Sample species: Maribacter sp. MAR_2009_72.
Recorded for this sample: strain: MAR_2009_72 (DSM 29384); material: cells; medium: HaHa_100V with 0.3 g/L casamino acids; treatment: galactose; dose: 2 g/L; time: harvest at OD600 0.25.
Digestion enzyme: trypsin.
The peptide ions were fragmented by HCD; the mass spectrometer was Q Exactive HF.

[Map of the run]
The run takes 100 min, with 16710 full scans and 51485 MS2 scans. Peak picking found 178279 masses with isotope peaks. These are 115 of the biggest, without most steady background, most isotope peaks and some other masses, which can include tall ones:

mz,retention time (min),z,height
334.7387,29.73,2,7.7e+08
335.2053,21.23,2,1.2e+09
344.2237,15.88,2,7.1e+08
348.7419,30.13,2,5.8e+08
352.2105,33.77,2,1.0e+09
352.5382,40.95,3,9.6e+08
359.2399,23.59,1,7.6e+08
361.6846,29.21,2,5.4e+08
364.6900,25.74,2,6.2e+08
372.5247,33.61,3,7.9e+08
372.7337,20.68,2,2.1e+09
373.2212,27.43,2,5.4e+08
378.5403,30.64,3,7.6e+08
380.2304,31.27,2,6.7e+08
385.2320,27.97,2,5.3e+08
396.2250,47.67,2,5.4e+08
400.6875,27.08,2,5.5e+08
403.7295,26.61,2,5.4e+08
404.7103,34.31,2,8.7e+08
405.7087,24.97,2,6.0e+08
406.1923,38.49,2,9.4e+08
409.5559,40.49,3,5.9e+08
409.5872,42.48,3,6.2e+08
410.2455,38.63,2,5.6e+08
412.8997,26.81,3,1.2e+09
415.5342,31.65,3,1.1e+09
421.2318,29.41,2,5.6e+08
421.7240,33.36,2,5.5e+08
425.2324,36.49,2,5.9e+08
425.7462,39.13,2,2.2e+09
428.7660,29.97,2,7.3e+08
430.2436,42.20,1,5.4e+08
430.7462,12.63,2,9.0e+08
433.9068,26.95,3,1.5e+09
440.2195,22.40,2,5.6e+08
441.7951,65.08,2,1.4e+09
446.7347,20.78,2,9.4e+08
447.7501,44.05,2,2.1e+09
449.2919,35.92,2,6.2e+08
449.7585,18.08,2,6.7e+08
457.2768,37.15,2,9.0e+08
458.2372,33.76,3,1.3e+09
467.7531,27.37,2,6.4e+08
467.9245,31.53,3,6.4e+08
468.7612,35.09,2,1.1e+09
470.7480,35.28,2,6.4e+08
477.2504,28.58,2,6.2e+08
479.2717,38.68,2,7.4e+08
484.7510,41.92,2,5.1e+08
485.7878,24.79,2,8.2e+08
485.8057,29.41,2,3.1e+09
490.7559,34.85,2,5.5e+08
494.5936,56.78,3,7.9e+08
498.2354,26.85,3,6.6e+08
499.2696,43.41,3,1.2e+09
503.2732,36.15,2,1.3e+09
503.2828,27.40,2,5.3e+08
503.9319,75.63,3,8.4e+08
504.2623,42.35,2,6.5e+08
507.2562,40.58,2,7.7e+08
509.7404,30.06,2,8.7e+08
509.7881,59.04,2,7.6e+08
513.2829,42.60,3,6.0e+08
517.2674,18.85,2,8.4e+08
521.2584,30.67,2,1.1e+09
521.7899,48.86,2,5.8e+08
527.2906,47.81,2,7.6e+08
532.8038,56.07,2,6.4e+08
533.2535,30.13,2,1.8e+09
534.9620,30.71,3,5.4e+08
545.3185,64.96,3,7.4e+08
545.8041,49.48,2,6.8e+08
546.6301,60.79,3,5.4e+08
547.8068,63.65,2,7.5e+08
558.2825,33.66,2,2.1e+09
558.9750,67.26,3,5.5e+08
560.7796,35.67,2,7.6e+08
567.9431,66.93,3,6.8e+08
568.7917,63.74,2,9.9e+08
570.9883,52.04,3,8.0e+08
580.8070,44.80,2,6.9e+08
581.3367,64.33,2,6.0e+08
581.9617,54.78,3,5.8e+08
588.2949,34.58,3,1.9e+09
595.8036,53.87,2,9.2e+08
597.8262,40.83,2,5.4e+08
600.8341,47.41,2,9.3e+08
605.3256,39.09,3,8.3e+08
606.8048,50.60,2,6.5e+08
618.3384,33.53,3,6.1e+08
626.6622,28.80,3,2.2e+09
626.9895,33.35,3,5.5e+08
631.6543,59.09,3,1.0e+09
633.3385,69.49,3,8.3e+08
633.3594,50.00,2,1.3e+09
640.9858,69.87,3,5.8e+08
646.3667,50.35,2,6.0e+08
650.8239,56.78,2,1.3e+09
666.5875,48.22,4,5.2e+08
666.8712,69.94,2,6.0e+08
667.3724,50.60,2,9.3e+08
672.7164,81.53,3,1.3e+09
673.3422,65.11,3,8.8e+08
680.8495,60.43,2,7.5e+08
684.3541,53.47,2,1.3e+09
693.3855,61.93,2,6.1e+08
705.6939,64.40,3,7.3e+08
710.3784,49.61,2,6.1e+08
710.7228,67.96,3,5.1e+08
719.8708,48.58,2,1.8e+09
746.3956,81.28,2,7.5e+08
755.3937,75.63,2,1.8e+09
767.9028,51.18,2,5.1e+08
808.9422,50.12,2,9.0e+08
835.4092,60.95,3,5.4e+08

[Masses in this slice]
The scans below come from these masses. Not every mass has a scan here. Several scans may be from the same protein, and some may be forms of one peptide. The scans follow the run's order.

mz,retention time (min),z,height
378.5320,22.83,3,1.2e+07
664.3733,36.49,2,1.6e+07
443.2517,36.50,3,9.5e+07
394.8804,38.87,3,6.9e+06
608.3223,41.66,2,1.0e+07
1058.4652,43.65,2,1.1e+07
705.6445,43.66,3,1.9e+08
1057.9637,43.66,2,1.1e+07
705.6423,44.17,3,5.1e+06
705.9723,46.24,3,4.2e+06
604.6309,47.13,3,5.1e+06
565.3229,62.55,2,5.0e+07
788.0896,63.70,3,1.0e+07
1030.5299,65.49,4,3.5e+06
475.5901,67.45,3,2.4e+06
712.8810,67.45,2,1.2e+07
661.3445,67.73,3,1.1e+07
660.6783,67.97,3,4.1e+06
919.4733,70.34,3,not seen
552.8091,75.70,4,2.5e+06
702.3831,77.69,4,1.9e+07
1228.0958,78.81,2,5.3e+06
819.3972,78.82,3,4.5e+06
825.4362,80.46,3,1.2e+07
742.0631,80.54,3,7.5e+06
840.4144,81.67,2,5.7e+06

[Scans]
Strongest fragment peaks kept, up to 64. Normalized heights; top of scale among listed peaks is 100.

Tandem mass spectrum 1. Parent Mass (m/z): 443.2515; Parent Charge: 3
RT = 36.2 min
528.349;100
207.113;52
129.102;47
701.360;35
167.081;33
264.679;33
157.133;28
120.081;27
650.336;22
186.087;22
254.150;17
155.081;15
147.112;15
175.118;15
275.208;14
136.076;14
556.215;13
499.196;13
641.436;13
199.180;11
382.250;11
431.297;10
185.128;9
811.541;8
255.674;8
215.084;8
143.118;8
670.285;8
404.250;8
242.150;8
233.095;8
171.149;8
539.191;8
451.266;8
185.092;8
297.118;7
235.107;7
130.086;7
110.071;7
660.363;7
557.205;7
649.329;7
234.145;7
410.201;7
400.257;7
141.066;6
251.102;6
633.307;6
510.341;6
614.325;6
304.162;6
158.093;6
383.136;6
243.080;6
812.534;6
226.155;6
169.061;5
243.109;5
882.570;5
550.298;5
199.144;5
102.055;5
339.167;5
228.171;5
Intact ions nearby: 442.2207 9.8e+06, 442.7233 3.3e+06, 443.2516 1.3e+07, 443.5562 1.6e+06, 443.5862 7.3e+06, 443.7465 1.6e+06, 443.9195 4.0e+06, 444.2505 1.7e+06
Shortlist:
* EMANAGLIPGVKK (99%)
From: Small ribosomal subunit protein uS14 (rpsN, A0A1H4NAN1, Maribacter dokdonensis)
Annotated peaks: 147.112 = y1 | 275.208 = y2 | 431.297 = y4 | 528.349 = y5 | 264.679 = y5++ | 641.436 = y6 | 811.541 = y8 | 882.570 = y9 | 129.102 = y1-H2O | 130.086 = y1-NH3 | 243.080 = b2-H2O | 499.196 = b5-H2O | 556.215 = b6-H2O | 557.205 = b6-NH3 | 670.285 = b7-NH3 | 102.055 = a1 | 233.095 = a2 | 242.150 = int AGL | 243.109 = int NAG | 254.150 = int PGV

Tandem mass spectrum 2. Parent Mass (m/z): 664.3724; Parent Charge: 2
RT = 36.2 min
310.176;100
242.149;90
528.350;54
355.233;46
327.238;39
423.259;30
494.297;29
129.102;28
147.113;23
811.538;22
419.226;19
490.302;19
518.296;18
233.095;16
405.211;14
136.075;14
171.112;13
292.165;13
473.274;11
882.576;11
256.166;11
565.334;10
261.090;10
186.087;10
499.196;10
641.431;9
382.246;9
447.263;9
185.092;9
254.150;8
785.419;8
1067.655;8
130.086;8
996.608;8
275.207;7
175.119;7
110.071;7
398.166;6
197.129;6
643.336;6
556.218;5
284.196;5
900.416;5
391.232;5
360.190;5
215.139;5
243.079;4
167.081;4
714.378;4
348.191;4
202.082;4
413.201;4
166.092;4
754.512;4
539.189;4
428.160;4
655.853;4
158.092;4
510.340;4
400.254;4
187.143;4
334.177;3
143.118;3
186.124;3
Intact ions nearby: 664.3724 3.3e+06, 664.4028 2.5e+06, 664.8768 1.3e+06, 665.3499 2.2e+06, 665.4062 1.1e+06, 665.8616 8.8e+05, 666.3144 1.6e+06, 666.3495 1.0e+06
Same neutral mass as scan 1, at another charge and at about the same time. The peaks in common include that scan's y1, y2, y5, y6, y8 and y9.
Shortlist:
* EMANAGLIPGVKK (99%)
From: Small ribosomal subunit protein uS14 (rpsN, A0A1H4NAN1, Maribacter dokdonensis)
Annotated peaks: 147.113 = y1 | 275.207 = y2 | 528.350 = y5 | 641.431 = y6 | 754.512 = y7 | 811.538 = y8 | 882.576 = y9 | 996.608 = y10 | 1067.655 = y11 | 261.090 = b2 | 129.102 = y1-H2O | 130.086 = y1-NH3 | 490.302 = y10-NH3++ | 243.079 = b2-H2O | 428.160 = b4-H2O | 499.196 = b5-H2O | 556.218 = b6-H2O | 233.095 = a2 | 655.853 = precursor-NH3++ | 242.149 = int AGL | 254.150 = int PGV | 284.196 = int GLI | 355.233 = int AGLI | 382.246 = int PGVK

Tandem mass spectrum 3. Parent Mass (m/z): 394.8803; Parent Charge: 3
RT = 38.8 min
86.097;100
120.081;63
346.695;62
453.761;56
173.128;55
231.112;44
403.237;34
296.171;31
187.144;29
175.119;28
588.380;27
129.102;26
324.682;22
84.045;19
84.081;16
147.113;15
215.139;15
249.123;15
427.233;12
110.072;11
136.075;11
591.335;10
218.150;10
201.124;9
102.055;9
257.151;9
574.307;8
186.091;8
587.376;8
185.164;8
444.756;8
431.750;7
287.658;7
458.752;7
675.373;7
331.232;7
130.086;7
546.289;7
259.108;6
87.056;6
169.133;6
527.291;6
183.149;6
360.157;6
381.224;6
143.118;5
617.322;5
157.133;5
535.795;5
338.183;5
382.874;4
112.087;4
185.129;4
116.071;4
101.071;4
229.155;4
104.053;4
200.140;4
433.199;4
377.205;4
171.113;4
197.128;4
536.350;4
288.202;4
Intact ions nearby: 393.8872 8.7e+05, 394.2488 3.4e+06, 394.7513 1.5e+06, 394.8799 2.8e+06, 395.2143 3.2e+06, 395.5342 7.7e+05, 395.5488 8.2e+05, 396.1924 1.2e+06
Shortlist:
* EFTLTPYRR (98%)
Annotated peaks: 175.119 = y1 | 591.335 = y4 | 296.171 = y4++ | 346.695 = y5++ | 403.237 = y6++ | 453.761 = y7++ | 527.291 = y8++ | 574.307 = y4-NH3 | 287.658 = y4-NH3++ | 338.183 = y5-NH3++ | 444.756 = y7-H2O++ | 259.108 = b2-H2O | 360.157 = b3-H2O | 102.055 = a1 | 249.123 = a2 | 187.144 = int TL-CO | 197.128 = int TL-H2O | 215.139 = int TL | 84.045 = immonium E-H2O | 86.097 = immonium L/I | 112.087 = immonium R-NH3 | 120.081 = immonium F | 136.075 = immonium Y

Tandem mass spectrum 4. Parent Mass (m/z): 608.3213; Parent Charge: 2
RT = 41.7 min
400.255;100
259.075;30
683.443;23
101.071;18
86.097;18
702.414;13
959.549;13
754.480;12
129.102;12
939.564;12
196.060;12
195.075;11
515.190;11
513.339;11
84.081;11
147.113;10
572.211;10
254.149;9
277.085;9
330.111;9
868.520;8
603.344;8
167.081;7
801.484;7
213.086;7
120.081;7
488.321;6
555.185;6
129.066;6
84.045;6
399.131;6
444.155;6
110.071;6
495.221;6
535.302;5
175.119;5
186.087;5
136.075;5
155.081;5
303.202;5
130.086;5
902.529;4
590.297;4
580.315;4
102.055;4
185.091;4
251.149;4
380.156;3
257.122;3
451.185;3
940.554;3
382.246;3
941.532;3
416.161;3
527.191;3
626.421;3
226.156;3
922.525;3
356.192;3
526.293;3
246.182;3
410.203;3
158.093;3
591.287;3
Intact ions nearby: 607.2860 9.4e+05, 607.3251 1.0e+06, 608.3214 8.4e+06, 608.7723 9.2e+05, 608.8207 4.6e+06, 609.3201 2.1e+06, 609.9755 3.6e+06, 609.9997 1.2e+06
Shortlist:
* EM(+15.99)ANAGLIPGVK (99%)
From: Small ribosomal subunit protein uS14 (rpsN, A0A1H4NAN1, Maribacter dokdonensis)
Annotated peaks: 147.113 = y1 | 246.182 = y2 | 303.202 = y3 | 400.255 = y4 | 513.339 = y5 | 626.421 = y6 | 683.443 = y7 | 754.480 = y8 | 868.520 = y9 | 939.564 = y10 | 277.085 = b2 | 129.102 = y1-H2O | 130.086 = y1-NH3 | 382.246 = y4-H2O | 213.086 = b2-CH4SO | 259.075 = b2-H2O | 330.111 = b3-H2O | 444.155 = b4-H2O | 515.190 = b5-H2O | 572.211 = b6-H2O | 102.055 = a1 | 155.081 = int PG | 158.093 = int AN-CO | 186.087 = int AN | 254.149 = int PGV | 356.192 = int NAGL | 84.045 = immonium E-H2O | 84.081 = immonium K-NH3 | 86.097 = immonium L/I
Another precursor seems to contribute: GAQGTVVDLTVR (2+), giving 129.066 = b2 | 175.119 = y1 | 257.122 = b3 | 488.321 = y4 | 603.344 = y5 | 702.414 = y6 | 801.484 = y7 | 902.529 = y8 | 959.549 = y9

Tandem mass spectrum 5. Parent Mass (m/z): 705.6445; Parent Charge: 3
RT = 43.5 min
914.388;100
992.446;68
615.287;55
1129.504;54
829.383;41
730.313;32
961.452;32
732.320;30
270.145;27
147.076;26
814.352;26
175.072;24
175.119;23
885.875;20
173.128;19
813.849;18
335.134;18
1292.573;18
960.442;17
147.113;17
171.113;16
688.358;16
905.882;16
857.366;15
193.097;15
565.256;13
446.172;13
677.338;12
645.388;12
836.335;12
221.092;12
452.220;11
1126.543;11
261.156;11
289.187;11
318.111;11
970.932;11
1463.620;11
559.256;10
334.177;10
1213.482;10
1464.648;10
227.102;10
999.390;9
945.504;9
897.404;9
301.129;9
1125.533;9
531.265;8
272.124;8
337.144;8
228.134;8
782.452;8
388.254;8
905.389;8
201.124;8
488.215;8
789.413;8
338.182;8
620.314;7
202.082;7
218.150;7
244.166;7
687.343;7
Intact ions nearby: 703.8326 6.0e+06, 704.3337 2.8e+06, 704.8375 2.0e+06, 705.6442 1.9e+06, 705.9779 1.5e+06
Shortlist:
* SSLGGSYGNYHYVDYNYR (99%)
Annotated peaks: 175.119 = y1 | 338.182 = y2 | 452.220 = y3 | 615.287 = y4 | 730.313 = y5 | 829.383 = y6 | 992.446 = y7 | 1129.504 = y8 | 565.256 = y8++ | 1292.573 = y9 | 1463.620 = y11 | 732.320 = y11++ | 813.849 = y12++ | 857.366 = y13++ | 885.875 = y14++ | 914.388 = y15++ | 970.932 = y16++ | 175.072 = b2 | 488.215 = y7-NH3++ | 905.389 = y15-H2O++ | 905.882 = y15-NH3++ | 270.145 = b3-H2O | 147.076 = a2 | 171.113 = int LG | 173.128 = int SL-CO | 193.097 = int YG-CO | 201.124 = int SL | 202.082 = int GGS | 221.092 = int YG | 228.134 = int LGG | 301.129 = int YH | 335.134 = int YGN | 814.352 = y12++ iso1

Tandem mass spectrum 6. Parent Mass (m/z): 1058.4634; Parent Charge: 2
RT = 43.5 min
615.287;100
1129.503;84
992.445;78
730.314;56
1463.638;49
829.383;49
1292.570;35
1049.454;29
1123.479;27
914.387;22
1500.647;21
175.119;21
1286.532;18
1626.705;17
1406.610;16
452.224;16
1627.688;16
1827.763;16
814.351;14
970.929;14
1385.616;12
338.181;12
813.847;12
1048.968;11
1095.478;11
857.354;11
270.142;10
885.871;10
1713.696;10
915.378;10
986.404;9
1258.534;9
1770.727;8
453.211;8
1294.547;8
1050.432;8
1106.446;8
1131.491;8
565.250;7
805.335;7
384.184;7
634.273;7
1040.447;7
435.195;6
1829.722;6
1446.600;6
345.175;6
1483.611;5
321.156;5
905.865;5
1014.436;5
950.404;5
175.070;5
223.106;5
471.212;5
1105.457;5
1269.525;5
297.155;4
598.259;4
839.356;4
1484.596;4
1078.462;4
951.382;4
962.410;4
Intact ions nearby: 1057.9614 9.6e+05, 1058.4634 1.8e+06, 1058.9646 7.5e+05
Shortlist:
* SSLGGSYGNYHYVDYNYR as its M+1 isotope (99%)
Annotated peaks: 175.119 = y1 | 338.181 = y2 | 452.224 = y3 | 615.287 = y4 | 730.314 = y5 | 829.383 = y6 | 992.445 = y7 | 1129.503 = y8 | 1292.570 = y9 | 1406.610 = y10 | 1463.638 = y11 | 1626.705 = y12 | 813.847 = y12++ | 1713.696 = y13 | 857.354 = y13++ | 1770.727 = y14 | 885.871 = y14++ | 1827.763 = y15 | 914.387 = y15++ | 970.929 = y16++ | 1014.436 = y17++ | 175.070 = b2 | 345.175 = b4 | 986.404 = b10 | 1123.479 = b11 | 1286.532 = b12 | 1385.616 = b13 | 1500.647 = b14 | 321.156 = y2-NH3 | 435.195 = y3-NH3 | 598.259 = y4-NH3 | 1446.600 = y11-NH3 | 905.865 = y15-NH3++ | 270.142 = b3-H2O | 384.184 = b5-H2O | 471.212 = b6-H2O | 634.273 = b7-H2O | 805.335 = b9-H2O | 1105.457 = b11-H2O | 1106.446 = b11-NH3 | 1269.525 = b12-NH3 | 1483.611 = b14-NH3 | 1095.478 = a11 | 1048.968 = precursor-H2O++ | 1049.454 = precursor-NH3++ | 814.351 = y12++ iso1

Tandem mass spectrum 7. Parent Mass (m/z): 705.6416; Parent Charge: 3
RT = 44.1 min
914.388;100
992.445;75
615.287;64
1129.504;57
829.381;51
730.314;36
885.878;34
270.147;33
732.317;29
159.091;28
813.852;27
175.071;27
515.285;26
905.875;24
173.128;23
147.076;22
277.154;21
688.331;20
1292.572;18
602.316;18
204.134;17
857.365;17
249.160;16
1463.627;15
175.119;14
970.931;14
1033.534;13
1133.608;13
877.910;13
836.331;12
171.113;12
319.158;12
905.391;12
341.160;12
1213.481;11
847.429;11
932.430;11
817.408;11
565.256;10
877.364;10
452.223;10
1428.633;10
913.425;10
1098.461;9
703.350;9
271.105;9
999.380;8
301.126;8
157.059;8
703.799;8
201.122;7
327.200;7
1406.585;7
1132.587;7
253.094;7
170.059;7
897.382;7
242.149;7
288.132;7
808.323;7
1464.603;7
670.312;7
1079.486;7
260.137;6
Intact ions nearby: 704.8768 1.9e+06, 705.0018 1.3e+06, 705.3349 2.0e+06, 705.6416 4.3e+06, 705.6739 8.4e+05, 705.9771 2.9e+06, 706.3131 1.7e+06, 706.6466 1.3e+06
The same precursor as scan 5. Shared peaks include that scan's y9, y11, y11++, y12++, y13++, y14++, y15++ and y16++.
Shortlist:
* SSLGGSYGNYHYVDYNYR (90%)
Annotated peaks: 175.119 = y1 | 452.223 = y3 | 615.287 = y4 | 730.314 = y5 | 829.381 = y6 | 992.445 = y7 | 1129.504 = y8 | 565.256 = y8++ | 1292.572 = y9 | 1463.627 = y11 | 732.317 = y11++ | 813.852 = y12++ | 857.365 = y13++ | 885.878 = y14++ | 914.388 = y15++ | 970.931 = y16++ | 175.071 = b2 | 877.364 = y14-NH3++ | 905.391 = y15-H2O++ | 905.875 = y15-NH3++ | 157.059 = b2-H2O | 270.147 = b3-H2O | 147.076 = a2 | 171.113 = int LG | 173.128 = int SL-CO | 201.122 = int SL
Another precursor seems to contribute: WTAPTKGEYFDNTSPVDGK (3+), giving 204.134 = y2 | 288.132 = b2 | 515.285 = y5 | 602.316 = y6 | 817.408 = y8 | 932.430 = y9 | 1428.633 = y13

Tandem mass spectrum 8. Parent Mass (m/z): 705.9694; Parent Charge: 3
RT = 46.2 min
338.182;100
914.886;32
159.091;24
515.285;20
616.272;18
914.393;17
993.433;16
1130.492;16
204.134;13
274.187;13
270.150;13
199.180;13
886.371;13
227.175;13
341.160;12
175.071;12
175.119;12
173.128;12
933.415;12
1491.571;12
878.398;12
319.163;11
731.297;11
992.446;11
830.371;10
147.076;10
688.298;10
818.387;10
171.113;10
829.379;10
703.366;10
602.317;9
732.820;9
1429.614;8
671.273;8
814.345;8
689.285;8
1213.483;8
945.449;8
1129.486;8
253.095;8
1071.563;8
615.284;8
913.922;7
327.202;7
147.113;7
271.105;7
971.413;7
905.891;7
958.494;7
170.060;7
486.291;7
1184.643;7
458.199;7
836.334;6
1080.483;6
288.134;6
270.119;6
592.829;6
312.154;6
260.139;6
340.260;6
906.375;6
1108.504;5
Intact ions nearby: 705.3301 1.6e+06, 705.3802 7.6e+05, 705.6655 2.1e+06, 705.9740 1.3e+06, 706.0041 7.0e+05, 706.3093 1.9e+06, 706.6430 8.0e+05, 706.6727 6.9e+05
Relative to scan 5, the neutral mass is about 0.97 Da heavier. Recurring here: scan 5's b2, y1 and y2. Moved by the same mass: scan 5's y4 to 616.272, y5 to 731.297, y6 to 830.371, y7 to 993.433, y8 to 1130.492.
Shortlist:
* SSLGGSYGNYHYVDYN(+0.98)YR (99%)
Annotated peaks: 175.119 = y1 | 338.182 = y2 | 616.272 = y4 | 731.297 = y5 | 830.371 = y6 | 993.433 = y7 | 1130.492 = y8 | 732.820 = y11++ | 814.345 = y12++ | 886.371 = y14++ | 914.886 = y15++ | 175.071 = b2 | 971.413 = b17++ | 905.891 = y15-H2O++ | 906.375 = y15-NH3++ | 270.150 = b3-H2O | 147.076 = a2 | 171.113 = int LG

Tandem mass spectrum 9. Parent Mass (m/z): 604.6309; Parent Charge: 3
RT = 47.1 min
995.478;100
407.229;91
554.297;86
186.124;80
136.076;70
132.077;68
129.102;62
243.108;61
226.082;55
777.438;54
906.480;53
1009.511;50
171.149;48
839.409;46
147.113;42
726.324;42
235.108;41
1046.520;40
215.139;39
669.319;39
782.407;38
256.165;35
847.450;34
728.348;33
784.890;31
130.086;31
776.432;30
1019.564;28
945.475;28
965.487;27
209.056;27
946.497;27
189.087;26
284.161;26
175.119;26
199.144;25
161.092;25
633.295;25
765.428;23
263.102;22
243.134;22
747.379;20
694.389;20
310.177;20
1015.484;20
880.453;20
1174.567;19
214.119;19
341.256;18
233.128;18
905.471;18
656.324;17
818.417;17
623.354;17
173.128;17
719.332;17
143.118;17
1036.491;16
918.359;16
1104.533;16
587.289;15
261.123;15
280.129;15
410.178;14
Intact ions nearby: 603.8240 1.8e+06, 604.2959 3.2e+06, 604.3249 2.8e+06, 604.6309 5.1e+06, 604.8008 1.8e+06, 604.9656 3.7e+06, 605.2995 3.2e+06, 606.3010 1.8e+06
Shortlist:
* NQLGSHQTYLDFPYK as its M+1 isotope (99%)
Annotated peaks: 147.113 = y1 | 310.177 = y2 | 407.229 = y3 | 554.297 = y4 | 669.319 = y5 | 782.407 = y6 | 945.475 = y7 | 1046.520 = y8 | 1174.567 = y9 | 656.324 = y10++ | 728.348 = y12++ | 784.890 = y13++ | 243.108 = b2 | 129.102 = y1-H2O | 130.086 = y1-NH3 | 226.082 = b2-NH3 | 410.178 = int GSHQ | 136.076 = immonium Y

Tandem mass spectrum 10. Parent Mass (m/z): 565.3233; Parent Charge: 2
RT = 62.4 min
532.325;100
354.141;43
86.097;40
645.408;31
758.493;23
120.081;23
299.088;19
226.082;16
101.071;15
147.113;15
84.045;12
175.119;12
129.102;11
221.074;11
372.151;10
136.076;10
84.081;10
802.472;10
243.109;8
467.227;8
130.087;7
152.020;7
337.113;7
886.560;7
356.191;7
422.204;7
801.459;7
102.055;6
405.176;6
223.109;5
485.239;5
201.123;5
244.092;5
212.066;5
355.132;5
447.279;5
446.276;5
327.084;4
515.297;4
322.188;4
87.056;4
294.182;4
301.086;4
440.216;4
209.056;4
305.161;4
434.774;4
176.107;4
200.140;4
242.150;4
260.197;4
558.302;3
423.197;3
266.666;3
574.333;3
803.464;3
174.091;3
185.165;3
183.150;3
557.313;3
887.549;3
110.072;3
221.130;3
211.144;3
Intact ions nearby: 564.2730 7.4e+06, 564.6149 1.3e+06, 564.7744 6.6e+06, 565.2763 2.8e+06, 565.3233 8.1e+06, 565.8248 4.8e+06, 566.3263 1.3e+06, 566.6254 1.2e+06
Shortlist:
* ENQLIPIFR (99%)
Annotated peaks: 175.119 = y1 | 322.188 = y2 | 532.325 = y4 | 266.666 = y4++ | 645.408 = y5 | 758.493 = y6 | 886.560 = y7 | 244.092 = b2 | 372.151 = b3 | 485.239 = b4 | 305.161 = y2-NH3 | 515.297 = y4-NH3 | 226.082 = b2-H2O | 354.141 = b3-H2O | 467.227 = b4-H2O | 102.055 = a1 | 183.150 = int IP-CO | 211.144 = int IP | 242.150 = int QL | 243.109 = int NQ | 356.191 = int NQL | 84.045 = immonium E-H2O | 86.097 = immonium L/I | 87.056 = immonium N | 101.071 = immonium Q | 120.081 = immonium F

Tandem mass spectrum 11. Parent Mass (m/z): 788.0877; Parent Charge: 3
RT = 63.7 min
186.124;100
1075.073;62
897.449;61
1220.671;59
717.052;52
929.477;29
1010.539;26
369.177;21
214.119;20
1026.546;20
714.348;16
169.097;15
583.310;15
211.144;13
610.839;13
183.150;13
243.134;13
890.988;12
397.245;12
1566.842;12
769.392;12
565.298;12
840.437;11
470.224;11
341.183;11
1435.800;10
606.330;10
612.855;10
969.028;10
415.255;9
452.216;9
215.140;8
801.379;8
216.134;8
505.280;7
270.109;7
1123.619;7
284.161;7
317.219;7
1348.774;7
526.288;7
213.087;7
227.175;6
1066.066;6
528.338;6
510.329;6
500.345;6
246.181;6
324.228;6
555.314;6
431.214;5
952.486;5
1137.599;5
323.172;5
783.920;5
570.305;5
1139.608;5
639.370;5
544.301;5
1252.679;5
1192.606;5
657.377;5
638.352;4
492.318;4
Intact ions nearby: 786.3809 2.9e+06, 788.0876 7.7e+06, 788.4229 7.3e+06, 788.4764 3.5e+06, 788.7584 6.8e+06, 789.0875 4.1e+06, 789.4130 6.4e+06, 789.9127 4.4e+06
Shortlist:
* NVPN(+0.98)GVTIMSKPLIGAYTGMAVK (98%)
Annotated peaks: 246.181 = y2 | 317.219 = y3 | 505.280 = y5 | 606.330 = y6 | 769.392 = y7 | 897.449 = y9 | 1010.539 = y10 | 1123.619 = y11 | 1220.671 = y12 | 610.839 = y12++ | 1348.774 = y13 | 1435.800 = y14 | 1566.842 = y15 | 783.920 = y15++ | 890.988 = y17++ | 969.028 = y19++ | 1026.546 = y20++ | 1075.073 = y21++ | 717.052 = y21+++ | 214.119 = b2 | 1066.066 = y21-H2O++ | 186.124 = a2 | 183.150 = int PL-CO | 211.144 = int PL | 213.087 = int PN(+0.98) | 215.140 = int TI | 216.134 = int SK | 227.175 = int LI | 270.109 = int PN(+0.98)G | 324.228 = int PLI | 369.177 = int VPN(+0.98)G | 470.224 = int PN(+0.98)GVT | 583.310 = int PN(+0.98)GVTI

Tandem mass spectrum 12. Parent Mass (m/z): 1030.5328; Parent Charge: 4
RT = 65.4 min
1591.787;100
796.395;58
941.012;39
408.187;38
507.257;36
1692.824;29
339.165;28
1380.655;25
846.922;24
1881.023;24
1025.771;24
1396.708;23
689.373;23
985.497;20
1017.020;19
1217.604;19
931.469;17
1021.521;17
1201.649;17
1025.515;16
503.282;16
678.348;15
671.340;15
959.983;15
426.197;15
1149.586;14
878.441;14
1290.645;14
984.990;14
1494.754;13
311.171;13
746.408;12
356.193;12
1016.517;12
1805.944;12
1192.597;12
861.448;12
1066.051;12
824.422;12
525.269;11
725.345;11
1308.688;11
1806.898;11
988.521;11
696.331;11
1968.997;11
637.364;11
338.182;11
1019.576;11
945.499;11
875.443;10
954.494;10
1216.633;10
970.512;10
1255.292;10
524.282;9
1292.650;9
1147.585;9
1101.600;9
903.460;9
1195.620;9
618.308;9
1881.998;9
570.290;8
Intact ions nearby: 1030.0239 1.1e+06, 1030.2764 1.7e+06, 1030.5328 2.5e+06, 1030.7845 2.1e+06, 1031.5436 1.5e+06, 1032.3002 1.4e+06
Shortlist:
* QQVSVITTDKPQPPSTDNLVYLTPYDDIIEKDGAVEK as its M+2 isotope (90%)
Annotated peaks: 503.282 = y5 | 618.308 = y6 | 746.408 = y7 | 875.443 = y8 | 988.521 = y9 | 1101.600 = y10 | 1216.633 = y11 | 1494.754 = y13 | 1591.787 = y14 | 796.395 = y14++ | 1692.824 = y15 | 846.922 = y15++ | 1805.944 = y16 | 903.460 = y16++ | 1968.997 = y17 | 984.990 = y17++ | 1396.708 = y25++ | 931.469 = y25+++ | 1192.597 = y32+++ | 356.193 = b3 | 1025.515 = b19++ | 970.512 = y9-H2O | 1290.645 = y23-H2O++ | 338.182 = b3-H2O | 339.165 = b3-NH3 | 426.197 = b4-NH3 | 524.282 = b5-H2O | 525.269 = b5-NH3 | 637.364 = b6-H2O | 954.494 = b9-H2O | 1308.688 = b12-NH3 | 959.983 = b18-H2O++ | 1016.517 = b19-H2O++ | 1017.020 = b19-NH3++ | 1066.051 = b20-H2O++ | 1147.585 = b21-H2O++ | 1025.771 = precursor-NH3++++ | 507.257 = int PQPPS | 985.497 = y17++ iso1

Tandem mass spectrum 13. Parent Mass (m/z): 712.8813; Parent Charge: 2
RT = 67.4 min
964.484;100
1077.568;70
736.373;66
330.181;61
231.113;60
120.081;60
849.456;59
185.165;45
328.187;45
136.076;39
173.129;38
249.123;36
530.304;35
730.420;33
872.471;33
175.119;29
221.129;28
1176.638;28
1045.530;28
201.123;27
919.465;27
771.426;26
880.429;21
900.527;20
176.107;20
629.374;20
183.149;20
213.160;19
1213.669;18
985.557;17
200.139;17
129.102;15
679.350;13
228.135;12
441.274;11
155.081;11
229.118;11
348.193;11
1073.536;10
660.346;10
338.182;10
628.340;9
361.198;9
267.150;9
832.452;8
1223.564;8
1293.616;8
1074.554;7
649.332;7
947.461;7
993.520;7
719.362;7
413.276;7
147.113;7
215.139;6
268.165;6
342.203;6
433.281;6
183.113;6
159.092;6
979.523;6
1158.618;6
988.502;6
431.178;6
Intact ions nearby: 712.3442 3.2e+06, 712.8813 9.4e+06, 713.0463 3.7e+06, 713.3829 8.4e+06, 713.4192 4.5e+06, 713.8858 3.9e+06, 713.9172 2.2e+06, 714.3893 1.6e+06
Shortlist:
* FTVIDLGNNLYR (85%)
* FTVIDLGNNIYR (15%)
I/L variants: identical fragment masses.
From: Superfamily II DNA or RNA helicase (SAMN05192545_1425, A0ABY0UCL3, Maribacter dokdonensis)
Annotated peaks, assuming the first: 175.119 = y1 | 338.182 = y2 | 679.350 = y5 | 736.373 = y6 | 849.456 = y7 | 964.484 = y8 | 1077.568 = y9 | 1176.638 = y10 | 249.123 = b2 | 348.193 = b3 | 947.461 = y8-NH3 | 1158.618 = y10-H2O | 231.113 = b2-H2O | 330.181 = b3-H2O | 221.129 = a2 | 173.129 = int TV-CO | 183.113 = int TV-H2O | 185.165 = int VI-CO | 200.139 = int NL-CO | 201.123 = int TV | 213.160 = int VI | 228.135 = int NL | 229.118 = int ID | 328.187 = int VID | 342.203 = int IDL | 120.081 = immonium F | 136.076 = immonium Y
Another precursor seems to contribute: FEFRPLEPGYGLTVGNALR (3+), giving 530.304 = y5 | 629.374 = y6 | 730.420 = y7 | 900.527 = y9 | 919.465 = b7 | 1073.536 = b9

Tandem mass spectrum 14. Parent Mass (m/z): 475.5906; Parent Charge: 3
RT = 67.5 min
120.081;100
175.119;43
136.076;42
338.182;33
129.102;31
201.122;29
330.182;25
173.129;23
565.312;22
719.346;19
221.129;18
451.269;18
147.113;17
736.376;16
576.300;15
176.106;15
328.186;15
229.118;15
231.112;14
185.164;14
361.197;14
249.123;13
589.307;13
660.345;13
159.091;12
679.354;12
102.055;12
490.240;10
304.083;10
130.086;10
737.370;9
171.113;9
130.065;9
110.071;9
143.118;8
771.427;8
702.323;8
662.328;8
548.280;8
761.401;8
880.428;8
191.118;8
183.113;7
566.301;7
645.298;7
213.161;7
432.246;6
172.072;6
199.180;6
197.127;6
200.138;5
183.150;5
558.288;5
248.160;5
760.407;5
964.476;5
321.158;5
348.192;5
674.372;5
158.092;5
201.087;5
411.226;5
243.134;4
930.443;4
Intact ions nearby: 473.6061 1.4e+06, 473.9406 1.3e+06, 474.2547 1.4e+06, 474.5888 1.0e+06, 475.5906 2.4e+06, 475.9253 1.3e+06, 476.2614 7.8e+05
Same neutral mass as scan 13, at another charge and at about the same time. Recurring here: scan 13's b2, b3, y1, y2, y5, y6 and y8.
Shortlist:
* FTVIDLGNNLYR (85%)
* FTVIDLGNNIYR (15%)
I/L variants: identical fragment masses.
From: Superfamily II DNA or RNA helicase (SAMN05192545_1425, A0ABY0UCL3, Maribacter dokdonensis)
Annotated peaks, assuming the first: 175.119 = y1 | 338.182 = y2 | 451.269 = y3 | 565.312 = y4 | 679.354 = y5 | 736.376 = y6 | 964.476 = y8 | 249.123 = b2 | 348.192 = b3 | 576.300 = b5 | 158.092 = y1-NH3 | 321.158 = y2-NH3 | 548.280 = y4-NH3 | 662.328 = y5-NH3 | 719.346 = y6-NH3 | 231.112 = b2-H2O | 330.182 = b3-H2O | 558.288 = b5-H2O | 221.129 = a2 | 143.118 = int LG-CO | 171.113 = int LG | 172.072 = int GN | 173.129 = int TV-CO | 183.113 = int TV-H2O | 185.164 = int VI-CO | 201.122 = int TV | 213.161 = int VI | 229.118 = int ID | 328.186 = int VID | 120.081 = immonium F | 136.076 = immonium Y

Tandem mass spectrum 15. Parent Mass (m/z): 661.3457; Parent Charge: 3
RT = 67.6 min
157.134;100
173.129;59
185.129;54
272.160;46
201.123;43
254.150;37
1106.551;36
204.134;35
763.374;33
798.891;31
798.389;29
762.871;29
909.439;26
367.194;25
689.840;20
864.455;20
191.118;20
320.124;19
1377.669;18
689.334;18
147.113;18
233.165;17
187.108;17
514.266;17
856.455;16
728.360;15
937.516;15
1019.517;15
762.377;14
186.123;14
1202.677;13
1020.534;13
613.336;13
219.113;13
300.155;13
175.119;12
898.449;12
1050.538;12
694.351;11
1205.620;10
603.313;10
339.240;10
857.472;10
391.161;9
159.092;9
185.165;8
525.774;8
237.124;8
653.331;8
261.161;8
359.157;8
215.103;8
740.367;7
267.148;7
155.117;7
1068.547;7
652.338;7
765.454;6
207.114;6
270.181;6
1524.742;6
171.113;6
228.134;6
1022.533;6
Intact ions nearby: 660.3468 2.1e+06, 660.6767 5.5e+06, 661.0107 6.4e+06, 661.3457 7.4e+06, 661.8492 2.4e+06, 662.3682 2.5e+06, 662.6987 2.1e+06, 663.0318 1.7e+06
Shortlist:
* ALSIAFGDVSYKDVFYGK as its M+2 isotope (99%)
Annotated peaks: 147.113 = y1 | 204.134 = y2 | 367.194 = y3 | 514.266 = y4 | 613.336 = y5 | 728.360 = y6 | 856.455 = y7 | 1019.517 = y8 | 1106.551 = y9 | 1205.620 = y10 | 603.313 = y10++ | 1377.669 = y12 | 689.334 = y12++ | 1524.742 = y13 | 762.871 = y13++ | 798.389 = y14++ | 898.449 = y16++ | 185.129 = b2 | 272.160 = b3 | 186.123 = y2-H2O | 187.108 = y2-NH3 | 254.150 = b3-H2O | 157.134 = a2 | 173.129 = int LS-CO | 191.118 = int AF-CO | 201.123 = int LS | 215.103 = int DV | 219.113 = int AF | 320.124 = int FGD | 359.157 = int GDVS | 391.161 = int AFGD | 689.840 = y12++ iso1 | 763.374 = y13++ iso1 | 798.891 = y14++ iso1

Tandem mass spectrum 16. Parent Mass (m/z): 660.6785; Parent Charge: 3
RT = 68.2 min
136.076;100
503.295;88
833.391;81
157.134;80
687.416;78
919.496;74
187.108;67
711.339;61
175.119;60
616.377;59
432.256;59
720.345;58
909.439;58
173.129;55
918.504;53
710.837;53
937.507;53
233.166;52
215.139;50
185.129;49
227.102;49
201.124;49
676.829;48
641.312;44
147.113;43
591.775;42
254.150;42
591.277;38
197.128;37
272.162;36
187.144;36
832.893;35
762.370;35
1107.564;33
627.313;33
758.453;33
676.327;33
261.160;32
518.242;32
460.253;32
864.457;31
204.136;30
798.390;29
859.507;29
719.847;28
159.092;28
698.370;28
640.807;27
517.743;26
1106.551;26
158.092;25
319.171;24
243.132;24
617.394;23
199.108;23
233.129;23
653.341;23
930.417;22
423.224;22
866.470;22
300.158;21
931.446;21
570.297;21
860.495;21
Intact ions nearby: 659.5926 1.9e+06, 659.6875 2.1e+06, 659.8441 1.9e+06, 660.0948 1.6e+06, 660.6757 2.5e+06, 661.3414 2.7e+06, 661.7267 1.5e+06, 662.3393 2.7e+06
Shortlist:
* ALSIAFGDVSYKDVFYGK (90%)
Annotated peaks: 147.113 = y1 | 204.136 = y2 | 1106.551 = y9 | 798.390 = y14++ | 185.129 = b2 | 272.162 = b3 | 187.108 = y2-NH3 | 711.339 = y6-NH3 | 254.150 = b3-H2O | 157.134 = a2 | 136.076 = immonium Y | 1107.564 = y9 iso1

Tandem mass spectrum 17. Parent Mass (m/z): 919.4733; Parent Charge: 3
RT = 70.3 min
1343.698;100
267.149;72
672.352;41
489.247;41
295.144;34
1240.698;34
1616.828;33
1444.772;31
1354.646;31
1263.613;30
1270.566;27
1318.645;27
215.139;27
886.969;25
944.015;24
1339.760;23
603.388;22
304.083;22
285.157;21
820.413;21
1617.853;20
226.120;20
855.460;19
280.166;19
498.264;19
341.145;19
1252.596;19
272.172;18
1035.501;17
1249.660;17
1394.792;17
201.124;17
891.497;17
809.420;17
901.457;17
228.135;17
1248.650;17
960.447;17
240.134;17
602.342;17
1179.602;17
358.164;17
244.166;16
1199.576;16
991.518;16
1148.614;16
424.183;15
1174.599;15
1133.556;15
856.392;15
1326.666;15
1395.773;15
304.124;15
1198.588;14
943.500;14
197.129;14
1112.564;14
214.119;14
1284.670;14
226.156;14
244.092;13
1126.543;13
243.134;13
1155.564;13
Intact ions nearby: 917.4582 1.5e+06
Shortlist:
* FFENSFVLGVTATPLSSNKDLPMNK (90%)
From: Superfamily II DNA or RNA helicase (SAMN05192545_1425, A0ABY0UCL3, Maribacter dokdonensis)
Annotated peaks: 489.247 = y4 | 602.342 = y5 | 1133.556 = y10 | 1343.698 = y12 | 672.352 = y12++ | 1444.772 = y13 | 1616.828 = y15 | 886.969 = y17++ | 943.500 = y18++ | 295.144 = b2 | 424.183 = b3 | 1248.650 = b23++ | 1326.666 = y12-NH3 | 1174.599 = b22-NH3++ | 267.149 = a2

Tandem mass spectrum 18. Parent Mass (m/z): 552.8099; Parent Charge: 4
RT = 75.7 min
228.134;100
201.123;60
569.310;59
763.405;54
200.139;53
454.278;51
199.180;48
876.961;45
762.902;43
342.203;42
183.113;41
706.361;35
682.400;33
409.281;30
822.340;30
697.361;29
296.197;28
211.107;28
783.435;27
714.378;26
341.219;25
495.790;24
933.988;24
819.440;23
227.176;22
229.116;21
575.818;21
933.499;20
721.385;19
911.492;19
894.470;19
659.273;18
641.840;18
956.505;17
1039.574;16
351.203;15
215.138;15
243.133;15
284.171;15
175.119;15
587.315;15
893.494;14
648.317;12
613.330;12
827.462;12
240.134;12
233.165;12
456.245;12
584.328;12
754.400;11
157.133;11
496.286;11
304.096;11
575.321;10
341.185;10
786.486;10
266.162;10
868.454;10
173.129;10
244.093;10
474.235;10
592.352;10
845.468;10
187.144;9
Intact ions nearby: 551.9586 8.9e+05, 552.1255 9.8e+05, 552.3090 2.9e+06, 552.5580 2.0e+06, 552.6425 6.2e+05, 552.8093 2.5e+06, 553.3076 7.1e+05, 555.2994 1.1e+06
Shortlist:
* LNLLDILEDQKQTLDLGHK as its M+2 isotope (99%)
Annotated peaks: 284.171 = y2 | 454.278 = y4 | 569.310 = y5 | 783.435 = y7 | 911.492 = y8 | 456.245 = y8++ | 584.328 = y10++ | 641.840 = y11++ | 706.361 = y12++ | 819.440 = y14++ | 228.134 = b2 | 341.219 = b3 | 682.400 = b6 | 1039.574 = b9 | 762.902 = b13++ | 876.961 = b15++ | 933.499 = b16++ | 266.162 = y2-H2O | 893.494 = y8-H2O | 894.470 = y8-NH3 | 575.321 = y10-H2O++ | 575.818 = y10-NH3++ | 697.361 = y12-H2O++ | 211.107 = b2-NH3 | 754.400 = b13-NH3++ | 868.454 = b15-NH3++ | 200.139 = a2 | 187.144 = int TL-CO | 199.180 = int LL-CO | 201.123 = int LD-CO | 215.138 = int TL | 227.176 = int LL | 229.116 = int LD | 243.133 = int LE | 244.093 = int DQ | 342.203 = int LLD | 763.405 = b13++ iso1

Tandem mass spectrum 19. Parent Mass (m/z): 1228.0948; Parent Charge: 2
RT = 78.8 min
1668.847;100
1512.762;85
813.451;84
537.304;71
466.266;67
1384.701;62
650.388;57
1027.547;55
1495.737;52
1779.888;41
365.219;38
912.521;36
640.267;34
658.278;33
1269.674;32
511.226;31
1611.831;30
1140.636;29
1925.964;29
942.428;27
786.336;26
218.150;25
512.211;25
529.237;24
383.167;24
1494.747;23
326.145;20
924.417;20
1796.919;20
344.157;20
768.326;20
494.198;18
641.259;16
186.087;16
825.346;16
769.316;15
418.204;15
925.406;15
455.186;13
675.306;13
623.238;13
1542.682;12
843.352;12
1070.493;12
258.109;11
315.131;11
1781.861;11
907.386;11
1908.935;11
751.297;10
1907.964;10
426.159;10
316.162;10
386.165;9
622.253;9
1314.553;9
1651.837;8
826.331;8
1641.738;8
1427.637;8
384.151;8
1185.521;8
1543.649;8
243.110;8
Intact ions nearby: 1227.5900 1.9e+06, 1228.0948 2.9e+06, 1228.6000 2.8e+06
Shortlist:
* TGGGAGQEQGVQDEIDVYLATFAK as its M+1 isotope (99%)
Annotated peaks: 218.150 = y2 | 365.219 = y3 | 466.266 = y4 | 537.304 = y5 | 650.388 = y6 | 813.451 = y7 | 912.521 = y8 | 1027.547 = y9 | 1140.636 = y10 | 1269.674 = y11 | 1384.701 = y12 | 1512.762 = y13 | 1611.831 = y14 | 1668.847 = y15 | 1796.919 = y16 | 1925.964 = y17 | 344.157 = b5 | 529.237 = b7 | 658.278 = b8 | 786.336 = b9 | 843.352 = b10 | 942.428 = b11 | 1070.493 = b12 | 1185.521 = b13 | 1314.553 = b14 | 1427.637 = b15 | 1542.682 = b16 | 1641.738 = b17 | 1494.747 = y13-H2O | 1495.737 = y13-NH3 | 1651.837 = y15-NH3 | 1779.888 = y16-NH3 | 1908.935 = y17-NH3 | 326.145 = b5-H2O | 383.167 = b6-H2O | 511.226 = b7-H2O | 512.211 = b7-NH3 | 640.267 = b8-H2O | 641.259 = b8-NH3 | 768.326 = b9-H2O | 769.316 = b9-NH3 | 825.346 = b10-H2O | 826.331 = b10-NH3 | 924.417 = b11-H2O | 925.406 = b11-NH3 | 316.162 = a5 | 186.087 = int GQ | 243.110 = int GGGA | 258.109 = int QE | 315.131 = int GQE | 386.165 = int QEQ

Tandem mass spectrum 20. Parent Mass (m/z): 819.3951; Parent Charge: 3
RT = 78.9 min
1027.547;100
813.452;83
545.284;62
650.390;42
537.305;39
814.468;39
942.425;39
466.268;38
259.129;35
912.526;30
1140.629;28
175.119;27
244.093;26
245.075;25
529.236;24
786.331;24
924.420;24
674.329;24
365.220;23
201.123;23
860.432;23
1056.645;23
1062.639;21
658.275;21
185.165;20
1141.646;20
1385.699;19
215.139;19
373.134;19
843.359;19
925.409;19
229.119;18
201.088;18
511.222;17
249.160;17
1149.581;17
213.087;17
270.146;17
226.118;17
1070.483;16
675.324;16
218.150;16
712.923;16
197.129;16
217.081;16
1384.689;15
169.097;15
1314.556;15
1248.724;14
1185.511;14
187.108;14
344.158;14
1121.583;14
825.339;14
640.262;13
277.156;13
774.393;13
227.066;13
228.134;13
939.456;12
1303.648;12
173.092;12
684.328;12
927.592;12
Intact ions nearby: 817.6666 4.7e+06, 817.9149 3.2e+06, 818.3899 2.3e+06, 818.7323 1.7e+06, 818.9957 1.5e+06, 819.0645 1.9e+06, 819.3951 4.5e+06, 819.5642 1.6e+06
Shortlist:
* TGGGAGQEQGVQDEIDVYLATFAK as its M+2 isotope (98%)
Annotated peaks: 218.150 = y2 | 365.220 = y3 | 466.268 = y4 | 537.305 = y5 | 650.390 = y6 | 813.452 = y7 | 912.526 = y8 | 1027.547 = y9 | 1140.629 = y10 | 1384.689 = y12 | 344.158 = b5 | 529.236 = b7 | 658.275 = b8 | 786.331 = b9 | 843.359 = b10 | 942.425 = b11 | 1070.483 = b12 | 1185.511 = b13 | 1314.556 = b14 | 201.123 = y2-NH3 | 684.328 = y12-NH3++ | 511.222 = b7-H2O | 640.262 = b8-H2O | 825.339 = b10-H2O | 924.420 = b11-H2O | 925.409 = b11-NH3 | 173.092 = int AT | 217.081 = int DE-CO | 227.066 = int DE-H2O | 228.134 = int VQ | 229.119 = int ID | 244.093 = int QD | 245.075 = int DE | 249.160 = int YL-CO | 277.156 = int YL | 373.134 = int QDE | 1385.699 = y12 iso1

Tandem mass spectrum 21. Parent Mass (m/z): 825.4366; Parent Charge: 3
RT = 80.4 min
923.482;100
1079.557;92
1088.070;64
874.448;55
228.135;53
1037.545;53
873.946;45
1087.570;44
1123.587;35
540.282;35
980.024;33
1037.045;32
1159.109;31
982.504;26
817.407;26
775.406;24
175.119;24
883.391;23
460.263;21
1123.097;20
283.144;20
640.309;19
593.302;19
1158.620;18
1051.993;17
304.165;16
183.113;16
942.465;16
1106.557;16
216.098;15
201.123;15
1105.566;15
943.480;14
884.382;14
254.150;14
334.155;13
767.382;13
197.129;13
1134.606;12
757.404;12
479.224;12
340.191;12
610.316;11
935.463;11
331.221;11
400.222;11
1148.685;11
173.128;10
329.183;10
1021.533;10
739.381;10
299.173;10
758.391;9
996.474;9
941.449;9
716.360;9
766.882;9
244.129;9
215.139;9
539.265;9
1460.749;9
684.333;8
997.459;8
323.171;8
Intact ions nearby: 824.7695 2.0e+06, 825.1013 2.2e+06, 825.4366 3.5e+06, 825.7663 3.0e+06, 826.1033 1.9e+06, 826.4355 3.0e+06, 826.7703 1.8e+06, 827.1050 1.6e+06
Shortlist:
* GVAATNIVLTTLAEVEDISDERR as its M+2 isotope (95%)
Annotated peaks: 175.119 = y1 | 331.221 = y2 | 460.263 = y3 | 775.406 = y6 | 716.360 = y12++ | 766.882 = y13++ | 817.407 = y14++ | 873.946 = y15++ | 923.482 = y16++ | 980.024 = y17++ | 1037.045 = y18++ | 1087.570 = y19++ | 1123.097 = y20++ | 228.135 = b3 | 299.173 = b4 | 400.222 = b5 | 757.404 = y6-H2O | 610.316 = b7-NH3 | 244.129 = int AAT | 329.183 = int TNI | 767.382 = y13++ iso1 | 874.448 = y15++ iso1 | 1037.545 = y18++ iso1 | 1088.070 = y19++ iso1

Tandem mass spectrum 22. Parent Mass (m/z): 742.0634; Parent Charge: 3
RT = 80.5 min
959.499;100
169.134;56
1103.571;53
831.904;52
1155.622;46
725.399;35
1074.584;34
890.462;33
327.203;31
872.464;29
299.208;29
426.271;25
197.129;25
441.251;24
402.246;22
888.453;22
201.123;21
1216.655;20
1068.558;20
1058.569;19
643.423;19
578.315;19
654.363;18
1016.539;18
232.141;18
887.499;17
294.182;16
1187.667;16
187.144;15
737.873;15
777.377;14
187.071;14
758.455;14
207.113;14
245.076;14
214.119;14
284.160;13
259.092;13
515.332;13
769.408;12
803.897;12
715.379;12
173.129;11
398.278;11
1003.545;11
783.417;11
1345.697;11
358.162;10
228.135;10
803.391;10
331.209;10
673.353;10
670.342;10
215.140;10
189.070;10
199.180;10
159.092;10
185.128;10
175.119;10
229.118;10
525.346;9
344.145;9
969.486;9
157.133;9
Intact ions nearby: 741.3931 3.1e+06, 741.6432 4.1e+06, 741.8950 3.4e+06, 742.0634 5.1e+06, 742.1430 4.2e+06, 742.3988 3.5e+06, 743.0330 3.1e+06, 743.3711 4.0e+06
Shortlist:
* VGGIVVDELGEPVSFANVFFK as its M+1 isotope (99%)
Annotated peaks: 294.182 = y2 | 441.251 = y3 | 654.363 = y5 | 725.399 = y6 | 872.464 = y7 | 959.499 = y8 | 1058.569 = y9 | 1155.622 = y10 | 578.315 = y10++ | 214.119 = b3 | 327.203 = b4 | 426.271 = b5 | 525.346 = b6 | 769.408 = b8 | 1068.558 = b11 | 299.208 = a4 | 398.278 = a5 | 228.135 = int GGI | 284.160 = int PVS | 344.145 = int VDE | 358.162 = int DEL

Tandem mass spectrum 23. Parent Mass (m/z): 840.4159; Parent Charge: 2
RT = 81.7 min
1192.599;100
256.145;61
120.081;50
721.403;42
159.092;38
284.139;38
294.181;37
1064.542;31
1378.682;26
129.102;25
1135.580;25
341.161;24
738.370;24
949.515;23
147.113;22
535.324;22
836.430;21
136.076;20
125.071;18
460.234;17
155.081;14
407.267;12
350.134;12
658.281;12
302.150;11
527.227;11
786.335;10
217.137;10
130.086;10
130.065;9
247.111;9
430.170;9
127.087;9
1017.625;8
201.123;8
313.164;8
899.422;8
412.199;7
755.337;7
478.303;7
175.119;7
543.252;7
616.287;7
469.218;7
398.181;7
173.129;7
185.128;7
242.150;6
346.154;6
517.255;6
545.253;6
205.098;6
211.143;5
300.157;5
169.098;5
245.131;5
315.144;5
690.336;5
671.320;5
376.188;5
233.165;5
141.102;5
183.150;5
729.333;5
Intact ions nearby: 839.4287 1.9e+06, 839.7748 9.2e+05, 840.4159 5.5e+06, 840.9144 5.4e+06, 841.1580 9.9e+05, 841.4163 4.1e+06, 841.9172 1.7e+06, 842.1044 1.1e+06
Shortlist:
* FGPWGADLDWGAIFK (99%)
From: Superfamily II DNA or RNA helicase (SAMN05192545_1425, A0ABY0UCL3, Maribacter dokdonensis)
Annotated peaks: 147.113 = y1 | 294.181 = y2 | 407.267 = y3 | 478.303 = y4 | 535.324 = y5 | 721.403 = y6 | 836.430 = y7 | 949.515 = y8 | 1064.542 = y9 | 1135.580 = y10 | 1192.599 = y11 | 1378.682 = y12 | 738.370 = y13++ | 205.098 = b2 | 302.150 = b3 | 545.253 = b5 | 616.287 = b6 | 129.102 = y1-H2O | 130.086 = y1-NH3 | 284.139 = b3-H2O | 517.255 = a5 | 127.087 = int GP-CO | 155.081 = int GP | 185.128 = int AI | 242.150 = int GAI | 300.157 = int ADL | 315.144 = int WGA | 341.161 = int GPW | 398.181 = int GPWG | 412.199 = int PWGA | 430.170 = int WGAD | 527.227 = int PWGAD | 120.081 = immonium F | 159.092 = immonium W

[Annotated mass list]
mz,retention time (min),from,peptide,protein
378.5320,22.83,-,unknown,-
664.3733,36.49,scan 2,EMANAGLIPGVKK,rpsN
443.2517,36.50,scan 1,EMANAGLIPGVKK,rpsN
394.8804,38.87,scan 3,EFTLTPYRR,-
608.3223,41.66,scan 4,EM(+15.99)ANAGLIPGVK,rpsN
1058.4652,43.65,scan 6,SSLGGSYGNYHYVDYNYR as its M+1 isotope,-
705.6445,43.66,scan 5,SSLGGSYGNYHYVDYNYR,-
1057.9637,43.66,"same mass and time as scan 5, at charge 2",SSLGGSYGNYHYVDYNYR,-
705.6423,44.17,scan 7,SSLGGSYGNYHYVDYNYR,-
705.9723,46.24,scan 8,SSLGGSYGNYHYVDYN(+0.98)YR,-
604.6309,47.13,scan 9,NQLGSHQTYLDFPYK as its M+1 isotope,-
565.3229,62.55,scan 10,ENQLIPIFR,-
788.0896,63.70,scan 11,NVPN(+0.98)GVTIMSKPLIGAYTGMAVK,-
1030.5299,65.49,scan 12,QQVSVITTDKPQPPSTDNLVYLTPYDDIIEKDGAVEK as its M+2 isotope,-
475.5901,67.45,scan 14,FTVIDLGNNLYR,Superfamily II DNA or RNA helicase (A0ABY0UCL3)
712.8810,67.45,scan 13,FTVIDLGNNLYR,Superfamily II DNA or RNA helicase (A0ABY0UCL3)
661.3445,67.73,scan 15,ALSIAFGDVSYKDVFYGK as its M+2 isotope,-
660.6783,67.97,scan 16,ALSIAFGDVSYKDVFYGK,-
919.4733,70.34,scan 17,FFENSFVLGVTATPLSSNKDLPMNK,Superfamily II DNA or RNA helicase (A0ABY0UCL3)
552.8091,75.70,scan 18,LNLLDILEDQKQTLDLGHK as its M+2 isotope,-
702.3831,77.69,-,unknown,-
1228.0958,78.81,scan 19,TGGGAGQEQGVQDEIDVYLATFAK as its M+1 isotope,-
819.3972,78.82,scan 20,TGGGAGQEQGVQDEIDVYLATFAK as its M+2 isotope,-
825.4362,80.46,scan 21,GVAATNIVLTTLAEVEDISDERR as its M+2 isotope,-
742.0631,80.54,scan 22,VGGIVVDELGEPVSFANVFFK as its M+1 isotope,-
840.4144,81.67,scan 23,FGPWGADLDWGAIFK,Superfamily II DNA or RNA helicase (A0ABY0UCL3)

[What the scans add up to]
- Scans 1, 2 and 4: 2 peptides of Small ribosomal subunit protein uS14 (rpsN, A0A1H4NAN1, Maribacter dokdonensis). These scans cover residues 74-86 of its 89 residues.
- Scans 13, 14, 17 and 23: 3 peptides of Superfamily II DNA or RNA helicase (SAMN05192545_1425, A0ABY0UCL3, Maribacter dokdonensis). These scans cover residues 152-176 and 348-374 of its 517 residues.